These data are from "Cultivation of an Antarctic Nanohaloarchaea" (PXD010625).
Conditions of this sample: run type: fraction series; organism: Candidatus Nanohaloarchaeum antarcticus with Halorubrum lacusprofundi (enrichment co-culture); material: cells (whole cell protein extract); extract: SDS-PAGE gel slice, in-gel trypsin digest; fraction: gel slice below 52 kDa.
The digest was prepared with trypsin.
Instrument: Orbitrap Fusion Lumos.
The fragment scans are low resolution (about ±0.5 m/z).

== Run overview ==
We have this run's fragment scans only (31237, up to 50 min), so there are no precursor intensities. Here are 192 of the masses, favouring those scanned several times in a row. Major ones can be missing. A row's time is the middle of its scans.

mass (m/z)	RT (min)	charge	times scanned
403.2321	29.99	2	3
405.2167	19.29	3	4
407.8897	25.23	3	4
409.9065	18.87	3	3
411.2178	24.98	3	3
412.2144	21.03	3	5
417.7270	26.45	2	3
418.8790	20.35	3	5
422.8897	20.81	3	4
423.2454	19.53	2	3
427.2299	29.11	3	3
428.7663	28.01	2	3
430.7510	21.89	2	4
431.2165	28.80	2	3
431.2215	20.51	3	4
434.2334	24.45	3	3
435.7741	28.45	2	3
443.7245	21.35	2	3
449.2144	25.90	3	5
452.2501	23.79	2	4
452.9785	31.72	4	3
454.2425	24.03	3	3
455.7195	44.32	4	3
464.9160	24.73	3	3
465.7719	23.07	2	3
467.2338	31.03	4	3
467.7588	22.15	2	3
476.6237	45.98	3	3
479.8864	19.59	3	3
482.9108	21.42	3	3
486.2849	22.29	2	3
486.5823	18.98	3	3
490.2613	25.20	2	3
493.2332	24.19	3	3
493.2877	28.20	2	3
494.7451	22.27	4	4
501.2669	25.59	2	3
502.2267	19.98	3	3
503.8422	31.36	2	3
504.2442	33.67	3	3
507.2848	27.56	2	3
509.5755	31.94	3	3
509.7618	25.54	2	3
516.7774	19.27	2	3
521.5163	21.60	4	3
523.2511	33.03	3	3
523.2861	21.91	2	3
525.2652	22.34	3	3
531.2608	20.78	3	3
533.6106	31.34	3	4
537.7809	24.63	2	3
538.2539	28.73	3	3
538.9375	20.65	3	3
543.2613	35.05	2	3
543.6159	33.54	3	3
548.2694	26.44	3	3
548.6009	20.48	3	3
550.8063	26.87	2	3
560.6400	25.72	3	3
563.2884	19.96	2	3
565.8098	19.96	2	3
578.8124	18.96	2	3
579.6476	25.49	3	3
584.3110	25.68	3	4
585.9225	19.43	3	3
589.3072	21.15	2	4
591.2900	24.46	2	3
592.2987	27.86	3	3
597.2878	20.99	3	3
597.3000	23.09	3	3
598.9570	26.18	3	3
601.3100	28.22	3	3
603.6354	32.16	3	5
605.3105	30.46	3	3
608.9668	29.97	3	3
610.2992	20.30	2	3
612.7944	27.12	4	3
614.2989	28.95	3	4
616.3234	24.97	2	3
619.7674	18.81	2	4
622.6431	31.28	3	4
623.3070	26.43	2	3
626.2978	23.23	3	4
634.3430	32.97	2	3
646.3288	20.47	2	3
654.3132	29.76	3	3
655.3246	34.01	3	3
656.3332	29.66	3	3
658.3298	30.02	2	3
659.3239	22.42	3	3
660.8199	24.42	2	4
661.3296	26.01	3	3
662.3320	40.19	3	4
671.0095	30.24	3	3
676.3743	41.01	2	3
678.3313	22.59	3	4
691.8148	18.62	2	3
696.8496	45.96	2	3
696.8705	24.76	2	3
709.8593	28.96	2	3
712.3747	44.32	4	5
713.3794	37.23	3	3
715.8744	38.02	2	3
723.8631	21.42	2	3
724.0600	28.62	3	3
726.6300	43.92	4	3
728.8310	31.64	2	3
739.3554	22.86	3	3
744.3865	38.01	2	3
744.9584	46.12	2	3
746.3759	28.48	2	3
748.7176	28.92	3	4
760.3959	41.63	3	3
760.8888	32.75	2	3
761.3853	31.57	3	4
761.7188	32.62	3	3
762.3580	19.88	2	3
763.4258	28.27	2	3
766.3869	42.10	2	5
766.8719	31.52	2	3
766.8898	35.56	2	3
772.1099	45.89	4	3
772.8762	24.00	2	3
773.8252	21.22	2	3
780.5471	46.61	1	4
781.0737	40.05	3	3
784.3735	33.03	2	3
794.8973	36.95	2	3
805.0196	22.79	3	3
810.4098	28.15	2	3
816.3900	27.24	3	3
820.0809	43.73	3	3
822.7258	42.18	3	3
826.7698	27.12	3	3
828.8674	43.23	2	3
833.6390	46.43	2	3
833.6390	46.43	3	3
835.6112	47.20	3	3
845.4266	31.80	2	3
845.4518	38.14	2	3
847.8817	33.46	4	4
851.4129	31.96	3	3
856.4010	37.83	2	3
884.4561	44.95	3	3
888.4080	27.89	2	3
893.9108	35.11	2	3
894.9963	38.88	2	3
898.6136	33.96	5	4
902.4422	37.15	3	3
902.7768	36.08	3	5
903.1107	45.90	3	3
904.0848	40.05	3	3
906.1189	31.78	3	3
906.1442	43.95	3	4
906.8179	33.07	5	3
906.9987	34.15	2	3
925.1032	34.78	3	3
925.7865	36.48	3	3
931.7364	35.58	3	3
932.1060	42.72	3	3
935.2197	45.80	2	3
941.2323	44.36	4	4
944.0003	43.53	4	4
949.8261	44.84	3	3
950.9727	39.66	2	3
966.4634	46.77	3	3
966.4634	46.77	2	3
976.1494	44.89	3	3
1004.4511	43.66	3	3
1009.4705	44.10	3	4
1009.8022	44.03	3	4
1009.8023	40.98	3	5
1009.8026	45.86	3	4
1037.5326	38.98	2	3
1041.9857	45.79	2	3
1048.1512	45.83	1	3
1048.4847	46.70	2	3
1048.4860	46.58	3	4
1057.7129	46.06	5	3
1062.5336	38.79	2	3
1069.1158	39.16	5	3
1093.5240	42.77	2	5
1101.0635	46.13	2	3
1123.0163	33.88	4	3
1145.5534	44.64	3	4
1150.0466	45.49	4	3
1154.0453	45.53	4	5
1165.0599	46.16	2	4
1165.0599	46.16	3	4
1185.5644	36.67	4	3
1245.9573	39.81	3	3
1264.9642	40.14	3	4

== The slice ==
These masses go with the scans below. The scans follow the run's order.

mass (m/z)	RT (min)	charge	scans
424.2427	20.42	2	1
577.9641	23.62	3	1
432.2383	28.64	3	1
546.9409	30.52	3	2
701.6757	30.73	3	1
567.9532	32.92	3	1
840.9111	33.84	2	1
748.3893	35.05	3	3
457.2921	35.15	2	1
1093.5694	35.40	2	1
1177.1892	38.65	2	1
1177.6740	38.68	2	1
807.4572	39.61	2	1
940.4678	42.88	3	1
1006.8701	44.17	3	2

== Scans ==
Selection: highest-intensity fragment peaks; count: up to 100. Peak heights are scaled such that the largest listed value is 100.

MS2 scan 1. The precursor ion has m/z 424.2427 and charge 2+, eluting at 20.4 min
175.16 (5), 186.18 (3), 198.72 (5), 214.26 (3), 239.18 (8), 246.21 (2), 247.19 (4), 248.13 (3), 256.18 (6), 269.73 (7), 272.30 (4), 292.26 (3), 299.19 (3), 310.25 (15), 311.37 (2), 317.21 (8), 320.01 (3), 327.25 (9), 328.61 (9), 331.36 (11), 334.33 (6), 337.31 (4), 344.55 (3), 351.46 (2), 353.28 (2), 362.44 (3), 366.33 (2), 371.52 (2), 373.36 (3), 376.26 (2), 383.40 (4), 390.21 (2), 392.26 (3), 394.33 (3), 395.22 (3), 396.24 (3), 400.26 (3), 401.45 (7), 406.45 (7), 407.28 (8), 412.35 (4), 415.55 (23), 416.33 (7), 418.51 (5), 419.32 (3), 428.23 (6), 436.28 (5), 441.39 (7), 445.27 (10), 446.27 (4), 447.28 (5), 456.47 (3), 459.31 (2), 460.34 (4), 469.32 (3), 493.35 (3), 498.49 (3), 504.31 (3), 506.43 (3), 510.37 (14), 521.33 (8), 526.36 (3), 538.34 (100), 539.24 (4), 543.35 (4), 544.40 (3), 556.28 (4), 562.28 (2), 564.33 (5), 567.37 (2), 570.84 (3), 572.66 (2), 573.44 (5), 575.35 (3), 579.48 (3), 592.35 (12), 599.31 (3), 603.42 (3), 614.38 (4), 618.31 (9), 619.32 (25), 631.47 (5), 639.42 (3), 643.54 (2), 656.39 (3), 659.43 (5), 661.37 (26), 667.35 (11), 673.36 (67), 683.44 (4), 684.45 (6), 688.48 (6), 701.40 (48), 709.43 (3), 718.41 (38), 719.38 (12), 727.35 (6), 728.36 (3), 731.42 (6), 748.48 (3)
Identified fragments: 239.18 b_2-NH3, 256.18 b_2, 310.25 y_2 or b_3-NH3, 327.25 b_3, 407.28 b_4-NH3, 415.55 p-H2O++, 510.37 a_5, 538.34 b_5, 539.24 b_5 M+1, 592.35 y_5, 673.36 a_6, 683.44 b_6-H2O, 701.40 b_6, 748.48 y_6
Peptide call: VRAPNYK
Chance of being right: 60%

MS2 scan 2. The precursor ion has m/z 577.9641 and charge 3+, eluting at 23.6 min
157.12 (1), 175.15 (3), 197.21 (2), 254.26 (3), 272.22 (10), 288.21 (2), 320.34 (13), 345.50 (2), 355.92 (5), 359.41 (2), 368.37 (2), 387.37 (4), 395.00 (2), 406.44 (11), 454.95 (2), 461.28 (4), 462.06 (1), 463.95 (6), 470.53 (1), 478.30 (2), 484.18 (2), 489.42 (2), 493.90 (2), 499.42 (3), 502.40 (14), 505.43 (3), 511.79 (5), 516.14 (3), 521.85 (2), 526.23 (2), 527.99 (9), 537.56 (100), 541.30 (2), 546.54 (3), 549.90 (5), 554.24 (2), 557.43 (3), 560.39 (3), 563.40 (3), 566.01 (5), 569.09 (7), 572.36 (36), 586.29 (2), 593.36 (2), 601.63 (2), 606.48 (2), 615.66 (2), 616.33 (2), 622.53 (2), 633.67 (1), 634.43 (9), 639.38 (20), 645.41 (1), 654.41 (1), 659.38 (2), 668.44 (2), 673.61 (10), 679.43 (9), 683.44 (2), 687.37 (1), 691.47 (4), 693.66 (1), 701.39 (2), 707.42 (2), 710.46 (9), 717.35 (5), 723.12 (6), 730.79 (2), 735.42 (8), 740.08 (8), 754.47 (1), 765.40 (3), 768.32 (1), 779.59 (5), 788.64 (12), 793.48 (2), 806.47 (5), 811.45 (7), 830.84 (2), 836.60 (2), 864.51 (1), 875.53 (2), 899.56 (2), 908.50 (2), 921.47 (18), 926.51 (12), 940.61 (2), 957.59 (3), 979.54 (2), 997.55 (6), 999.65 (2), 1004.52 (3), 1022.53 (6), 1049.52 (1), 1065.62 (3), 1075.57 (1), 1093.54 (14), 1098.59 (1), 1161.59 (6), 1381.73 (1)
Identified fragments: 175.15 y_1, 254.26 b_2, 320.34 y_5++, 368.37 b_7++, 387.37 y_3, 406.44 y_7++, 463.95 y_8++, 499.42 y_9++, 502.40 y_4, 505.43 b_5, 511.79 b_10++, 549.90 y_10++, 572.36 p-H2O+++, 634.43 b_6, 639.38 y_5, 673.61 b_13++, 691.47 y_13++, 707.42 a_7, 710.46 y_6, 717.35 b_7-H2O, 723.12 b_14++, 735.42 b_7, 740.08 y_14++, 788.64 y_15++, 793.48 y_7-H2O, 806.47 b_8, 811.45 y_7, 908.50 y_8-H2O, 921.47 b_9, 926.51 y_8, 997.55 y_9, 1004.52 b_10-H2O, 1022.53 b_10, 1093.54 b_11, 1098.59 y_10, 1381.73 y_13
Peptide call: RPPPGETADTAHDVIR
Chance of being right: 98%

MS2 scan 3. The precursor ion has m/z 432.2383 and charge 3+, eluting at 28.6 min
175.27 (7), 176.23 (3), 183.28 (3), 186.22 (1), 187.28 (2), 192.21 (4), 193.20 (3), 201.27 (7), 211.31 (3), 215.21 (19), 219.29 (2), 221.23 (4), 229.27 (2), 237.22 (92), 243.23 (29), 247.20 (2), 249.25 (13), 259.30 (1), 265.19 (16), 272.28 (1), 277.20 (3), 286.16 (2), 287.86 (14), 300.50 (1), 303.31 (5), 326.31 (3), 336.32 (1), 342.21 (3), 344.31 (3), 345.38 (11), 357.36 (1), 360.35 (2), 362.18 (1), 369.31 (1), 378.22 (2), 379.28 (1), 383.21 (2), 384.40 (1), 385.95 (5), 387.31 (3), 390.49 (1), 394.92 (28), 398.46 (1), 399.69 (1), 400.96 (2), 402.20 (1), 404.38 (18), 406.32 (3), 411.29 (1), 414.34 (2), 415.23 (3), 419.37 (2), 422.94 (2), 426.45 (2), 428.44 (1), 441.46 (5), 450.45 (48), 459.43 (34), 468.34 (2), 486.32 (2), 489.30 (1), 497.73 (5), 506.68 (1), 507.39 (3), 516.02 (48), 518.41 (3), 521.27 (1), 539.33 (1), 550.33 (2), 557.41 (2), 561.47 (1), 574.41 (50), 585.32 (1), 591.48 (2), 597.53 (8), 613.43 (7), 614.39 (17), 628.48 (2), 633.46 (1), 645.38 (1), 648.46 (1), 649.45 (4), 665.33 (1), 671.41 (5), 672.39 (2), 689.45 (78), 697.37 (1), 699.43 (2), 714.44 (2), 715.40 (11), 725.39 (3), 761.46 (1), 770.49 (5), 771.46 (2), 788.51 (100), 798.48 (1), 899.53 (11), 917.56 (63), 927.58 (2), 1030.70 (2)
Identified fragments: 175.27 y_1, 237.22 a_2, 247.20 b_2-H2O, 265.19 b_2, 287.86 y_5++, 303.31 y_2, 345.38 y_6++, 387.31 y_3-NH3, 394.92 y_7++, 404.38 y_3, 450.45 y_8-H2O++, 459.43 y_8++, 516.02 y_9++, 557.41 y_5-NH3, 574.41 y_5, 597.53 y_10++, 671.41 y_6-H2O, 689.45 y_6, 770.49 y_7-H2O, 771.46 y_7-H2O M+1, 788.51 y_7, 899.53 y_8-H2O, 917.56 y_8
Peptide call: TYIEVDGLTKR
Chance of being right: 99%

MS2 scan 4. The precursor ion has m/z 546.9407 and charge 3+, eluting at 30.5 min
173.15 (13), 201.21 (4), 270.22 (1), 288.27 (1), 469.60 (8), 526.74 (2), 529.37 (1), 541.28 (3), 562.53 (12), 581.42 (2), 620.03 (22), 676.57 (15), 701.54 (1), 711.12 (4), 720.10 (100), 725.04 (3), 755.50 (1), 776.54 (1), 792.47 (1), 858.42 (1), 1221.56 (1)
Identified fragments: 173.15 a_2, 201.21 b_2, 288.27 b_3, 469.60 y_7++, 541.28 p-H2O+++, 562.53 y_9++, 581.42 y_4, 620.03 y_10++, 676.57 y_11++, 711.12 y_12-H2O++, 720.10 y_12++
Peptide call: SLSLDADQLDRYSR
Chance of being right: 99%

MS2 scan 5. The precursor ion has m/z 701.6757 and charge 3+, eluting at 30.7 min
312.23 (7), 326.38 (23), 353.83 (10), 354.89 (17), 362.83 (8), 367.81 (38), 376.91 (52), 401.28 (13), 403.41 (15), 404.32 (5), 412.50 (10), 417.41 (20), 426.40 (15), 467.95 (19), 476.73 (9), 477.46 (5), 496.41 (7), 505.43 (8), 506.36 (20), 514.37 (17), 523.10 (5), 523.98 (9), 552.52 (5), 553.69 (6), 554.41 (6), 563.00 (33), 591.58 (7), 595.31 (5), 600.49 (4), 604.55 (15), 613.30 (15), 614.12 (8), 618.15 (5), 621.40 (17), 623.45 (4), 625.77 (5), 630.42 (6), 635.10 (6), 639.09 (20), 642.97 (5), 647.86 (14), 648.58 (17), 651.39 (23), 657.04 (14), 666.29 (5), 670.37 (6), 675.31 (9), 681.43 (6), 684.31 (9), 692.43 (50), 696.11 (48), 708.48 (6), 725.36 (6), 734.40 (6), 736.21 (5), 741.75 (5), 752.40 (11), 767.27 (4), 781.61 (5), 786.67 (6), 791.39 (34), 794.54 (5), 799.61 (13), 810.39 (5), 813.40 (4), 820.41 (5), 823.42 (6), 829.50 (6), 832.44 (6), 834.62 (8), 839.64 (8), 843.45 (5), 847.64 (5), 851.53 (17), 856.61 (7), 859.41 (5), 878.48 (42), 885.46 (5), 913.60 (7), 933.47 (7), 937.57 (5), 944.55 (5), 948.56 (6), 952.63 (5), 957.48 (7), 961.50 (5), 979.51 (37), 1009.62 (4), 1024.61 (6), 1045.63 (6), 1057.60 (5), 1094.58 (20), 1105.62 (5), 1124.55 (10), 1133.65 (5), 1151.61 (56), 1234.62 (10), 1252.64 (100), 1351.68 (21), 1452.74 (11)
Identified fragments: 326.38 b_5++, 376.91 b_6++, 401.28 b_3, 426.40 b_7++, 476.73 b_8++, 505.43 b_9++, 506.36 y_4, 514.37 b_4, 563.00 b_10++, 604.55 b_11-H2O++, 613.30 b_11++, 621.40 y_5, 647.86 b_12-H2O++, 651.39 b_5, 657.04 b_12++, 675.31 y_6-NH3, 692.43 y_6, 696.11 p-H2O+++, 734.40 b_6-H2O, 752.40 b_6, 791.39 y_7, 799.61 b_15++, 851.53 b_7, 878.48 y_8, 952.63 b_8, 961.50 y_9-H2O, 979.51 y_9, 1009.62 b_9, 1094.58 y_10, 1124.55 b_10, 1151.61 y_11, 1234.62 y_12-H2O, 1252.64 y_12, 1351.68 y_13, 1452.74 y_14
Peptide call: REDLHTVTGDTSVADLMSR
Chance of being right: 99%

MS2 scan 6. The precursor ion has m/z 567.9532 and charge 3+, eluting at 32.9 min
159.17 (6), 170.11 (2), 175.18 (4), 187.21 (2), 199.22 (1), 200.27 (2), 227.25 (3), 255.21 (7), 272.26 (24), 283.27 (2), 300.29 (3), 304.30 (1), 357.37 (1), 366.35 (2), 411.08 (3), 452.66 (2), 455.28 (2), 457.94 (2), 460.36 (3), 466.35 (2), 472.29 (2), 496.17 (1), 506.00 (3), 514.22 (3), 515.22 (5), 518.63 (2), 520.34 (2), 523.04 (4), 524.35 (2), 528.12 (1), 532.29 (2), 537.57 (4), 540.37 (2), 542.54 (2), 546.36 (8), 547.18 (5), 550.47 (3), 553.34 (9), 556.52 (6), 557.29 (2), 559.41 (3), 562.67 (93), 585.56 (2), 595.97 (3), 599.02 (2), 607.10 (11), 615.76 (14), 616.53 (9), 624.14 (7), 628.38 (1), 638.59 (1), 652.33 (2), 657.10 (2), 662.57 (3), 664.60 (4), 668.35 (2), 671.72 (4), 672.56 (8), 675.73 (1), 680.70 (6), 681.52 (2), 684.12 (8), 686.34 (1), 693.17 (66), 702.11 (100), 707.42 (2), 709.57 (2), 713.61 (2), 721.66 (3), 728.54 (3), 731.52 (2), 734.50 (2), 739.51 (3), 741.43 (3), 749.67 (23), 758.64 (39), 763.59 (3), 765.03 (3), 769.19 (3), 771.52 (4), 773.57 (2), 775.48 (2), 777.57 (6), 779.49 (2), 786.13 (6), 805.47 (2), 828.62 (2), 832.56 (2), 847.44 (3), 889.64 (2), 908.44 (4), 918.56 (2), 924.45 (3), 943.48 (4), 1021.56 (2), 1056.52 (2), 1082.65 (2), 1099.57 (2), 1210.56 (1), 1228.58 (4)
Identified fragments: 175.18 y_1, 272.26 a_2, 300.29 b_2, 460.36 y_3, 466.35 y_7++, 472.29 b_4, 607.10 y_9-H2O++, 615.76 y_9++, 702.11 y_11++, 749.67 y_12-H2O++, 758.64 y_12++, 771.52 b_6
Peptide call: WIGDWLAERDRER
Chance of being right: 95%

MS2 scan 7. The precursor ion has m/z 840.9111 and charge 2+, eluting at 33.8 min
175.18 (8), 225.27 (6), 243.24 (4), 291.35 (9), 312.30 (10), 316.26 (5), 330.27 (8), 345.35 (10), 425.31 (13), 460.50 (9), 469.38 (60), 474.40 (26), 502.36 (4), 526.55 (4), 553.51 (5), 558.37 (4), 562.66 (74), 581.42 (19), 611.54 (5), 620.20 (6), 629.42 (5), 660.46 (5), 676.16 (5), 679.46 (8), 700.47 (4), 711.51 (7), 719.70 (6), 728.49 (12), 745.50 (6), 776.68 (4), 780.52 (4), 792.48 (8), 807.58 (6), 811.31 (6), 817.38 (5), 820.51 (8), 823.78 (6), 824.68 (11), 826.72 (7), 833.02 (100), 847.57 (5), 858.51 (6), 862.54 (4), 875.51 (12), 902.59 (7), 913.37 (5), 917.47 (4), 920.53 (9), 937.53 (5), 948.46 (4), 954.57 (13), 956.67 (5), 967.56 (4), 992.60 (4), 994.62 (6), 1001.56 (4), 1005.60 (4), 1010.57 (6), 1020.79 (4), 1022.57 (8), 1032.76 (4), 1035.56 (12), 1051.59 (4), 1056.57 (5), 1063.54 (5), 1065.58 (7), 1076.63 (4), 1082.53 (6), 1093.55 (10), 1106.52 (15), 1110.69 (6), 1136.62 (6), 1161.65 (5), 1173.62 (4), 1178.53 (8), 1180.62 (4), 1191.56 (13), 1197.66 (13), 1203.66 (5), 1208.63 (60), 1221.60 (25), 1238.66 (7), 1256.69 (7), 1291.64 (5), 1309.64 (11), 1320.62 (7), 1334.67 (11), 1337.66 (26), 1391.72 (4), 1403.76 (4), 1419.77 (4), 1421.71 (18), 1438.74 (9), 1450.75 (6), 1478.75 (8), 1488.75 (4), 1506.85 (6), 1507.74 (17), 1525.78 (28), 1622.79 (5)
Relative to scan 4, this peptide measures about 42.01 Da heavier. The peaks in common include that scan's y_4, y_7++ and y_9++. Shifted by that mass: that scan's b_2 to 243.24, b_3 to 330.27.
Identified fragments: 175.18 y_1, 225.27 b_2-H2O, 243.24 b_2, 312.30 b_3-H2O, 330.27 b_3, 425.31 y_3 or b_4-H2O, 460.50 y_7-H2O++, 469.38 y_7++, 558.37 b_5, 562.66 y_9++, 581.42 y_4, 629.42 b_6, 792.48 y_6-NH3, 920.53 y_7-NH3, 937.53 y_7, 967.56 b_9-H2O, 1035.56 y_8-NH3, 1082.53 b_10-H2O, 1106.52 y_9-NH3, 1221.60 y_10-NH3, 1256.69 b_11, 1334.67 y_11-NH3, 1391.72 a_12, 1419.77 b_12, 1421.71 y_12-NH3, 1438.74 y_12, 1478.75 a_13, 1488.75 b_13-H2O, 1506.85 b_13
Peptide call: [Acetyl]-SLSLDADQLDRYSR
Chance of being right: 99%

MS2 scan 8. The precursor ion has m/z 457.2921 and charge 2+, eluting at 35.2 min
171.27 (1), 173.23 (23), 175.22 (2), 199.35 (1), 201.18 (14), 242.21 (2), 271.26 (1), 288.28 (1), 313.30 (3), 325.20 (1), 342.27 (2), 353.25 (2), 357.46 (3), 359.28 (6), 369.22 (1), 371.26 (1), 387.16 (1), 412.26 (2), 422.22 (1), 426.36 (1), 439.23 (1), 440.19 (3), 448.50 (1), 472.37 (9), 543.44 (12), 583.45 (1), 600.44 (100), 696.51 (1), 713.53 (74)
Identified fragments: 173.23 a_2, 175.22 y_1, 201.18 b_2, 357.46 y_7++, 359.28 y_3, 472.37 y_4, 543.44 y_5, 600.44 y_6, 713.53 y_7
Peptide call: SLIGAIAIR
Chance of being right: 90%

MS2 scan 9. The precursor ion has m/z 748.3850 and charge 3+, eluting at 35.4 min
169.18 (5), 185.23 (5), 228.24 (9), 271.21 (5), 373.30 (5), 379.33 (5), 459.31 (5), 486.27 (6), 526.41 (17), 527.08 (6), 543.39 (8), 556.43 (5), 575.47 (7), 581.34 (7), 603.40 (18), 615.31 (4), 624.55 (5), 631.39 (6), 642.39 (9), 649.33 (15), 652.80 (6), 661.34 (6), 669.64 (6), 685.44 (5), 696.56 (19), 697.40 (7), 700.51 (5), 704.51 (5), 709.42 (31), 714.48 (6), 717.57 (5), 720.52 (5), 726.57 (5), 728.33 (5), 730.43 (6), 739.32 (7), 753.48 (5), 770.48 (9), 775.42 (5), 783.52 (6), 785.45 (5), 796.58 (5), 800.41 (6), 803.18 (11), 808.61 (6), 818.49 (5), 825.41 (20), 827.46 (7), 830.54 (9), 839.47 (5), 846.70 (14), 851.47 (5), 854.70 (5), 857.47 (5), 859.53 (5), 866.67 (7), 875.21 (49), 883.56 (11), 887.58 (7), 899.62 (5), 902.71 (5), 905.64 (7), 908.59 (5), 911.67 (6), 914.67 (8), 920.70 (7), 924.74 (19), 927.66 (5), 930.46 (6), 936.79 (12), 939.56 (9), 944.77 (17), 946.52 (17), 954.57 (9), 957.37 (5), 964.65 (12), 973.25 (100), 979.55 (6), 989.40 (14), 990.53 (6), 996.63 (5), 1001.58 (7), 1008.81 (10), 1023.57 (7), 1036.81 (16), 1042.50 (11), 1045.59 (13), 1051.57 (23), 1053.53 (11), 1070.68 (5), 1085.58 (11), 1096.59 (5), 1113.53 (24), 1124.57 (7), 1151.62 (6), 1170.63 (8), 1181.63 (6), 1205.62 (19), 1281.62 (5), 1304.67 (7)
Identified fragments: 228.24 b_3, 649.33 y_18+++, 661.34 y_11++, 803.18 y_14++, 846.70 y_15++, 851.47 b_10, 875.21 y_16++, 924.74 y_17++, 946.52 y_8-NH3, 973.25 y_18++, 979.55 b_12, 1008.81 y_19++
Peptide call: GLGAPVGSIVAGDE[Carbamidomethyl]AFVEDARR
Chance of being right: 30%
Also possible: GLGAPVGSIVAGD[Carbamidomethyl]EAFVEDARR - 15%; GLGAPVGSIVAGDEAFVED[Carbamidomethyl]ARR - 10%; GLGAPVGSIVAGDEAFVE[Carbamidomethyl]DARR - 10%

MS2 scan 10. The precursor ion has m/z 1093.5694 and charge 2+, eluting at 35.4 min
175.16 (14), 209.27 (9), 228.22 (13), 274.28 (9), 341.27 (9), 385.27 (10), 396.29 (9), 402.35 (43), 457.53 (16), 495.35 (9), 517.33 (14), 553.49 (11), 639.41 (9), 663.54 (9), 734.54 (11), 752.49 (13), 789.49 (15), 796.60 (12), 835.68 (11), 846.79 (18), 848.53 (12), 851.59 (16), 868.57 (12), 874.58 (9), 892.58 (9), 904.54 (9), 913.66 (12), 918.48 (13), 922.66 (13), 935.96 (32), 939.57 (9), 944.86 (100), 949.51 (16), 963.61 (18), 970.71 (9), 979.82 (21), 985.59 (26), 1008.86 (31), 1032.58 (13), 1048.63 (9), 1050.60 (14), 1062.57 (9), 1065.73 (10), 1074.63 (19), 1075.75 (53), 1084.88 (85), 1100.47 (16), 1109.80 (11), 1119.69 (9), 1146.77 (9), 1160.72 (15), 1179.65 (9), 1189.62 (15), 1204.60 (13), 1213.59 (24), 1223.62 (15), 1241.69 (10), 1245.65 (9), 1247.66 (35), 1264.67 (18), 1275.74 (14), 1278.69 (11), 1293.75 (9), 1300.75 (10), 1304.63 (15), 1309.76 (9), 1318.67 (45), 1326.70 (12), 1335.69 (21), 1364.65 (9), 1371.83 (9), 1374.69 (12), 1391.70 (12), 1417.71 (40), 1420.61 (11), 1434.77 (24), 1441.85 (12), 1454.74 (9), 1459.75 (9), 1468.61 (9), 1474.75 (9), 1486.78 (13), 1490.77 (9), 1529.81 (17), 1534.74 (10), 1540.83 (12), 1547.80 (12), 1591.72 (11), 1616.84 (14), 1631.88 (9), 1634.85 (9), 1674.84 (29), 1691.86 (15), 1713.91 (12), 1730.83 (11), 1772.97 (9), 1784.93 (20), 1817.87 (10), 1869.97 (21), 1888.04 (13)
Identified fragments: 175.16 y_1, 228.22 b_3, 385.27 y_3-NH3, 396.29 b_5, 402.35 y_3, 495.35 b_6, 517.33 y_4, 639.41 b_8, 734.54 b_9-H2O, 752.49 b_9, 851.59 b_10, 892.58 y_7, 904.54 b_11-H2O, 922.66 b_11, 944.86 y_18++, 963.61 y_8, 1008.86 y_20++, 1074.63 y_9-H2O, 1084.88 p-H2O++, 1189.62 y_10-H2O, 1223.62 b_14, 1247.66 y_11-NH3, 1264.67 y_11, 1318.67 y_12-NH3, 1335.69 y_12, 1417.71 y_13-NH3, 1434.77 y_13, 1441.85 b_16, 1529.81 y_14-H2O, 1540.83 b_17, 1547.80 y_14, 1616.84 y_15-H2O, 1634.85 y_15, 1674.84 y_16-NH3, 1691.86 y_16, 1772.97 y_17-H2O, 1784.93 b_19, 1888.04 y_18
Peptide call: GLGAPVGSIVAGDEAFVEDARR
Chance of being right: 90%

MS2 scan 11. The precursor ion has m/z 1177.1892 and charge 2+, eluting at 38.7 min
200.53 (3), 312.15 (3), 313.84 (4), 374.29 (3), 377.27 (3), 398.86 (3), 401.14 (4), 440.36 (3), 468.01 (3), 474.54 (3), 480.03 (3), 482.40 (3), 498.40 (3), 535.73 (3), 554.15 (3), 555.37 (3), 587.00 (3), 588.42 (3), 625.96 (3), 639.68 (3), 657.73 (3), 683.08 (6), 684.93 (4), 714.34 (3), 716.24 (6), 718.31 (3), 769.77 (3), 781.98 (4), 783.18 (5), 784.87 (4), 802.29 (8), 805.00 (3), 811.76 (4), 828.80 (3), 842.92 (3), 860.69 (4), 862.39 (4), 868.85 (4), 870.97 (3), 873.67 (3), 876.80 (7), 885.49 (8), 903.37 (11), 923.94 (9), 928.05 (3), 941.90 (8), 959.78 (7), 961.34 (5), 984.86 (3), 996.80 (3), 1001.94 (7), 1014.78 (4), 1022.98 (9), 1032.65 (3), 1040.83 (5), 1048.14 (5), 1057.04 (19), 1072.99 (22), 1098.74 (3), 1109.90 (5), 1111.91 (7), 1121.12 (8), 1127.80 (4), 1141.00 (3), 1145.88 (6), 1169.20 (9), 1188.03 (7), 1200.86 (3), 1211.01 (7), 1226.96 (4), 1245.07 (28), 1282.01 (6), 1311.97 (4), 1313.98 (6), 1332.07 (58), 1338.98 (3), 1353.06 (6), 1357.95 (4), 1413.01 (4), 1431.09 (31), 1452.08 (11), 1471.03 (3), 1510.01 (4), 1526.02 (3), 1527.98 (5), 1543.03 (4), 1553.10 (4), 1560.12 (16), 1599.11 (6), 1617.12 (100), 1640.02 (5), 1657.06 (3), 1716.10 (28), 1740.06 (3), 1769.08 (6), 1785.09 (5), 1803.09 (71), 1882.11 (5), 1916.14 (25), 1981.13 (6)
Identified fragments: 716.24 y_14++, 923.94 b_9, 984.86 y_9-NH3, 1001.94 y_9, 1022.98 b_10, 1057.04 y_21++, 1072.99 y_10, 1109.90 b_11, 1188.03 y_11, 1226.96 y_12-H2O, 1245.07 y_12, 1282.01 b_13, 1313.98 y_13-H2O, 1332.07 y_13, 1353.06 b_14, 1413.01 y_14-H2O, 1431.09 y_14, 1452.08 b_15, 1543.03 y_15-NH3, 1553.10 b_16, 1560.12 y_15, 1599.11 y_16-H2O, 1617.12 y_16, 1640.02 b_17, 1716.10 y_17, 1769.08 b_18, 1803.09 y_18, 1916.14 y_19
Peptide call: LKPVISVGEVSGDAVTSELVLLK
Chance of being right: 90%

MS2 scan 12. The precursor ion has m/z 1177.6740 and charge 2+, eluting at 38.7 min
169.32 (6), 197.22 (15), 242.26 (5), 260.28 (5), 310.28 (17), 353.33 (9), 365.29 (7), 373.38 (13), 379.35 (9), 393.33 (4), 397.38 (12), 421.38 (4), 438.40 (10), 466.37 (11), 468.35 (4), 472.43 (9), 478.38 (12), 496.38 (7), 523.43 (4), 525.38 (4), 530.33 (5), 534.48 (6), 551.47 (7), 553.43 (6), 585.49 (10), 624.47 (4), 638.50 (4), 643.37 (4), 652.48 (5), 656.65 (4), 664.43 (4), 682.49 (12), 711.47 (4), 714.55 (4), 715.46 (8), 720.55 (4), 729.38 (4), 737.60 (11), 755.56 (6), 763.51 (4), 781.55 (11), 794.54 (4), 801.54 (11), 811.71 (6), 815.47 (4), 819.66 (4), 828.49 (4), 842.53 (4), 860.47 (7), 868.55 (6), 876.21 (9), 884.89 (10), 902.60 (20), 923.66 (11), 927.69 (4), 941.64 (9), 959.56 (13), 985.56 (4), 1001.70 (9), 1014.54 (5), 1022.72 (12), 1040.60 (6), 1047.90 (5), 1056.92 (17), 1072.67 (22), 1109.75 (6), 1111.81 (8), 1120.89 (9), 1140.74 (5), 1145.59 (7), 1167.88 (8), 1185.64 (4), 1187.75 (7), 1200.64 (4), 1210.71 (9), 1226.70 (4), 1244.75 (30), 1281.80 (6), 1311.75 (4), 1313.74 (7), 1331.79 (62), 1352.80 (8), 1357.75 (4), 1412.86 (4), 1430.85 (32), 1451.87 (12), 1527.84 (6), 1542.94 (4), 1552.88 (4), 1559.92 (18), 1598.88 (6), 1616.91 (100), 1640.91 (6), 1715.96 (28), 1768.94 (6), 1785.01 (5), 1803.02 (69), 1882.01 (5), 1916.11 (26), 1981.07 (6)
Identified fragments: 260.28 y_2, 373.38 y_3, 421.38 b_4-NH3, 438.40 b_4, 472.43 y_4, 523.43 a_5, 534.48 b_5-NH3, 551.47 b_5, 585.49 y_5, 638.50 b_6, 714.55 y_6, 720.55 b_7-NH3, 737.60 b_7, 794.54 b_8, 801.54 y_7, 876.21 b_18-H2O++, 902.60 y_8, 923.66 b_9, 941.64 b_19++, 1001.70 y_9, 1022.72 b_10, 1056.92 y_21++, 1072.67 y_10, 1109.75 b_11, 1111.81 y_22-H2O++, 1120.89 y_22++, 1187.75 y_11, 1226.70 y_12-H2O, 1244.75 y_12, 1281.80 b_13, 1313.74 y_13-H2O, 1331.79 y_13, 1352.80 b_14, 1412.86 y_14-H2O, 1430.85 y_14, 1451.87 b_15, 1542.94 y_15-NH3, 1552.88 b_16, 1559.92 y_15, 1598.88 y_16-H2O, 1616.91 y_16, 1715.96 y_17, 1768.94 b_18, 1785.01 y_18-H2O, 1803.02 y_18, 1882.01 b_19, 1916.11 y_19, 1981.07 b_20
Peptide call: LKPVISVGEVSGDAVTSELVLLK via the M+1 peak
Chance of being right: 90%

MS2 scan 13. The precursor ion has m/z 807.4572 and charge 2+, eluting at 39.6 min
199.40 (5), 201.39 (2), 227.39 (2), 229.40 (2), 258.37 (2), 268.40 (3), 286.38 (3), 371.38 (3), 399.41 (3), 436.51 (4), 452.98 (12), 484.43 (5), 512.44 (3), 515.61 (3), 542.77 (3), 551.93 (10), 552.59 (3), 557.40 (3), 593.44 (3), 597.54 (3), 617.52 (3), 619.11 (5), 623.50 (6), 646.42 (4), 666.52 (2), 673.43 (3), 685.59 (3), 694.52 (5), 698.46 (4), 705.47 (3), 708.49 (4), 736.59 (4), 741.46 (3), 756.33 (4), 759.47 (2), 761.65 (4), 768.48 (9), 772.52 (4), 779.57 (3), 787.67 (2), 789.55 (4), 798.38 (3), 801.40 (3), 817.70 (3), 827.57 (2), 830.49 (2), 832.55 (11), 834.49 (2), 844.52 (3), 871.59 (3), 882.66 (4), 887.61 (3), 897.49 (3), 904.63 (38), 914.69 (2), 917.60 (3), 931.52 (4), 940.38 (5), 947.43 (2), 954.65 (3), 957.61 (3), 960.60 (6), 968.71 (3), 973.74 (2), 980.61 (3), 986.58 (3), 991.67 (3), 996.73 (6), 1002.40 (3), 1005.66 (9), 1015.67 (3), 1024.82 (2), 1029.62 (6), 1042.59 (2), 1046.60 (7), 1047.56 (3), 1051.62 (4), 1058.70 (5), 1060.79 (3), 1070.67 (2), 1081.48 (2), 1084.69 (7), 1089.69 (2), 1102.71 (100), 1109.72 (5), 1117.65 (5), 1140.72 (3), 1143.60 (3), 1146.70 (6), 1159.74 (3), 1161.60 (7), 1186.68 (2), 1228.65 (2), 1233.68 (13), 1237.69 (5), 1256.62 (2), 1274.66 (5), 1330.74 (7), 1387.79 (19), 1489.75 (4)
Identified fragments: 371.38 y_3-H2O, 452.98 y_8++, 484.43 a_5, 512.44 b_5, 551.93 y_10++, 623.50 y_5, 736.59 y_6, 904.63 y_8, 991.67 b_10, 1005.66 y_9, 1084.69 y_10-H2O, 1102.71 y_10, 1233.68 y_11, 1330.74 y_12, 1387.79 y_13
Peptide call: LLGPMPTPAIAYLTR
Chance of being right: 99%

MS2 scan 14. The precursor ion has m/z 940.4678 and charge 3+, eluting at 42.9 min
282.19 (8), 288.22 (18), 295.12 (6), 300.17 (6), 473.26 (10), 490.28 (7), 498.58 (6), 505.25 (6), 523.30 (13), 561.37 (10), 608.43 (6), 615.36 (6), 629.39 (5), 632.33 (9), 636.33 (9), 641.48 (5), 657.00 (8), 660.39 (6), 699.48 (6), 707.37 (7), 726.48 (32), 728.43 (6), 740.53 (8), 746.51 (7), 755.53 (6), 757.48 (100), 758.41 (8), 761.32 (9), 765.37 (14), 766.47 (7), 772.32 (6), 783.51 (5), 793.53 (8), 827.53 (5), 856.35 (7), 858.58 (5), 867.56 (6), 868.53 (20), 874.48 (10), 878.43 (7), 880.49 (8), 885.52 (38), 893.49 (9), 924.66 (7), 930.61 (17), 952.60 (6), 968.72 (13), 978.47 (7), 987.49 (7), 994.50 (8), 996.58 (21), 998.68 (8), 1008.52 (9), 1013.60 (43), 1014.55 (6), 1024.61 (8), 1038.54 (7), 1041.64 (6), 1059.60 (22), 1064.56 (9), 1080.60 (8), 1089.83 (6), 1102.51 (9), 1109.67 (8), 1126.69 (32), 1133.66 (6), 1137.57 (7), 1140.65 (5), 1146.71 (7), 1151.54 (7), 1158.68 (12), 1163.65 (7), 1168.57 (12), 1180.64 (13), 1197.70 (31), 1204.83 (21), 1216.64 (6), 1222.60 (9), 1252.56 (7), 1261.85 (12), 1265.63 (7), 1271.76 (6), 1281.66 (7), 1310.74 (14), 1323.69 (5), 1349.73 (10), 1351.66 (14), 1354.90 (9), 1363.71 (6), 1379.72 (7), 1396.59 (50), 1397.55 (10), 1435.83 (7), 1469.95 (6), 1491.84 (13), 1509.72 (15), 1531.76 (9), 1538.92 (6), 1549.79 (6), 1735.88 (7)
Identified fragments: 288.22 y_2, 295.12 b_2, 473.26 y_4-NH3, 490.28 y_4, 505.25 b_4-H2O, 523.30 b_4, 561.37 y_5, 636.33 b_5, 660.39 y_6, 740.53 y_7-NH3, 746.51 b_12-H2O++, 755.53 b_12++, 757.48 y_7, 758.41 y_7 M+1, 765.37 b_6, 766.47 b_6 M+1, 867.56 y_8-H2O, 868.53 y_8-NH3, 885.52 y_8, 893.49 b_7, 996.58 y_9-NH3, 1008.52 b_8, 1013.60 y_9, 1014.55 y_9 M+1, 1080.60 b_18++, 1109.67 y_10-NH3, 1126.69 y_10, 1151.54 b_9-NH3, 1168.57 b_9, 1180.64 y_11-NH3, 1197.70 y_11, 1281.66 b_10, 1310.74 y_12, 1396.59 b_11, 1397.55 b_11 M+1, 1509.72 b_12, 1538.92 y_14
Peptide call: MYLDLEQDC[Carbamidomethyl]IDLLALQQPVASDLR
Chance of being right: 99%

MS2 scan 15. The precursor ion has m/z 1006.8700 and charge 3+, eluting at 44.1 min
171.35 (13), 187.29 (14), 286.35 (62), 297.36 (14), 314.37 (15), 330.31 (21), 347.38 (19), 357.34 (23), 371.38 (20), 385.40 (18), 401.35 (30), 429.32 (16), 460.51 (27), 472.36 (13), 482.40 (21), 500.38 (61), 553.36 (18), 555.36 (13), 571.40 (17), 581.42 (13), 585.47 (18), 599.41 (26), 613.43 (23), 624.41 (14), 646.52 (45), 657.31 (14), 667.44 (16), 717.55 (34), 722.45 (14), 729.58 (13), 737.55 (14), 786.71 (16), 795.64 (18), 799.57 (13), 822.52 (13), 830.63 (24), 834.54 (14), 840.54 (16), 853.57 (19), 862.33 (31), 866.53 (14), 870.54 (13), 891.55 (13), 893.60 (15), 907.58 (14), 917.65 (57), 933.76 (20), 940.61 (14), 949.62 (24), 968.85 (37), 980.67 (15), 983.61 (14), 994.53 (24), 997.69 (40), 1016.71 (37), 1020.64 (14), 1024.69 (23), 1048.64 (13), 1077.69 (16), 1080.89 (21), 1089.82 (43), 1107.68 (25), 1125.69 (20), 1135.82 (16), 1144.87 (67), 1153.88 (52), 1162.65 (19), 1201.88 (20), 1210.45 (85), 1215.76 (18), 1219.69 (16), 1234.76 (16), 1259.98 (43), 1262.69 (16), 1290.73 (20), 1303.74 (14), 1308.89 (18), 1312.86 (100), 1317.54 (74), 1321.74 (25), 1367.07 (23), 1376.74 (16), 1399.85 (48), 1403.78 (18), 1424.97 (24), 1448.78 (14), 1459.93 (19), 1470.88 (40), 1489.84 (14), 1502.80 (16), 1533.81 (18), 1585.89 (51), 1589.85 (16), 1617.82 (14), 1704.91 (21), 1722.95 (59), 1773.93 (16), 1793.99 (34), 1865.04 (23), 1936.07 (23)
Identified fragments: 171.35 b_2, 286.35 b_3, 330.31 y_3-NH3, 347.38 y_3, 385.40 b_4, 460.51 y_4, 472.36 a_5, 482.40 b_5-H2O, 500.38 b_5, 571.40 a_6, 581.42 b_6-H2O, 599.41 b_6, 646.52 y_5, 717.55 y_6, 822.52 b_8-H2O, 830.63 y_7, 840.54 b_8, 862.33 y_16++, 917.65 y_8, 968.85 y_19++, 1016.71 y_9, 1089.82 y_21++, 1125.69 a_11, 1144.87 y_10, 1153.88 y_22++, 1210.45 y_23++, 1215.76 y_11, 1259.98 y_24++, 1312.86 y_12, 1317.54 y_25++, 1367.07 y_26++, 1399.85 y_13, 1459.93 y_28++, 1470.88 y_14, 1585.89 y_15, 1722.95 y_16, 1793.99 y_17, 1865.04 y_18, 1936.07 y_19
Peptide call: VADVDVLQEIAAAHDASPAQVSLAWLLSK via the M+1 peak
Chance of being right: 99%

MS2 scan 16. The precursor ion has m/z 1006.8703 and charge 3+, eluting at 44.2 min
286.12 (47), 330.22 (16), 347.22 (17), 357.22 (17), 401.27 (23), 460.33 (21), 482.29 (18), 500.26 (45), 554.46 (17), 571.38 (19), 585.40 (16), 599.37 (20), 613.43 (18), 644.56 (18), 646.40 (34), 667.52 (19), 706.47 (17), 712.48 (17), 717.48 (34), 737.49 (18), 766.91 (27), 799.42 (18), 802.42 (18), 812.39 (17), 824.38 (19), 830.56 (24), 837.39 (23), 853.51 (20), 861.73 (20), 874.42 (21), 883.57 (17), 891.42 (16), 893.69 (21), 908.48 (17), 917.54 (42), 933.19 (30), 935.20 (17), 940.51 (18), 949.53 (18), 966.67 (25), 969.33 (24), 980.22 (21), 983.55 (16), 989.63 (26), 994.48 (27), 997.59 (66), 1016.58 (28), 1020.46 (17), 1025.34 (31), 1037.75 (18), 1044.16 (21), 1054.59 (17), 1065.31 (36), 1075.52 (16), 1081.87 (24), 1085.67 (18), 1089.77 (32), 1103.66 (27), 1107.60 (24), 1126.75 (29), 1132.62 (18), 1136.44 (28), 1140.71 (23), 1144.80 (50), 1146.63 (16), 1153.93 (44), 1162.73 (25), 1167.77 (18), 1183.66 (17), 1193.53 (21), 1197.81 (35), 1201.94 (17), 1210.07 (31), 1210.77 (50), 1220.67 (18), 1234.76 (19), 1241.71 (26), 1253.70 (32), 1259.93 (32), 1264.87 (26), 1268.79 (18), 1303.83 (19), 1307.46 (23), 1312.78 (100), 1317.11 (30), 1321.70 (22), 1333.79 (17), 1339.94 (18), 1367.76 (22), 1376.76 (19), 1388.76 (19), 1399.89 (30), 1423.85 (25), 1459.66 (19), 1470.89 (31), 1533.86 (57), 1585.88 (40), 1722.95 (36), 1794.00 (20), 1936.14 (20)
Identified fragments: 286.12 b_3, 330.22 y_3-NH3, 347.22 y_3, 460.33 y_4, 482.29 b_5-H2O, 500.26 b_5, 571.38 a_6, 599.37 b_6, 646.40 y_5, 712.48 b_7, 717.48 y_6, 830.56 y_7, 917.54 y_8, 933.19 y_18++, 1016.58 y_9, 1025.34 y_20++, 1054.59 a_10, 1085.67 b_22-H2O++, 1089.77 y_21++, 1144.80 y_10, 1153.93 y_22++, 1210.07 y_23++, 1259.93 y_24++, 1312.78 y_12, 1317.11 y_25++, 1399.89 y_13, 1459.66 y_28++, 1470.89 y_14, 1585.88 y_15, 1722.95 y_16, 1794.00 y_17, 1936.14 y_19
Peptide call: VADVDVLQEIAAAHDASPAQVSLAWLLSK via the M+1 peak
Chance of being right: 99%

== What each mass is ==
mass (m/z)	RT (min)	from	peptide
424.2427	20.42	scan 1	VRAPNYK (uncertain)
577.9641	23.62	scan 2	RPPPGETADTAHDVIR
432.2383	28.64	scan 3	TYIEVDGLTKR
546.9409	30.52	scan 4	SLSLDADQLDRYSR
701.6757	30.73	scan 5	REDLHTVTGDTSVADLMSR
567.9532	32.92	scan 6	WIGDWLAERDRER
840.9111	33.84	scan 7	[Acetyl]-SLSLDADQLDRYSR
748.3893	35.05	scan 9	GLGAPVGSIVAGDE[Carbamidomethyl]AFVEDARR (only a guess)
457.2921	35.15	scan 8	SLIGAIAIR
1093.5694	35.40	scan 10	GLGAPVGSIVAGDEAFVEDARR
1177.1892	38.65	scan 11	LKPVISVGEVSGDAVTSELVLLK
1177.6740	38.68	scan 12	LKPVISVGEVSGDAVTSELVLLK via the M+1 peak
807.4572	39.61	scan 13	LLGPMPTPAIAYLTR
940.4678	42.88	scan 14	MYLDLEQDC[Carbamidomethyl]IDLLALQQPVASDLR
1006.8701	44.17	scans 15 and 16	VADVDVLQEIAAAHDASPAQVSLAWLLSK via the M+1 peak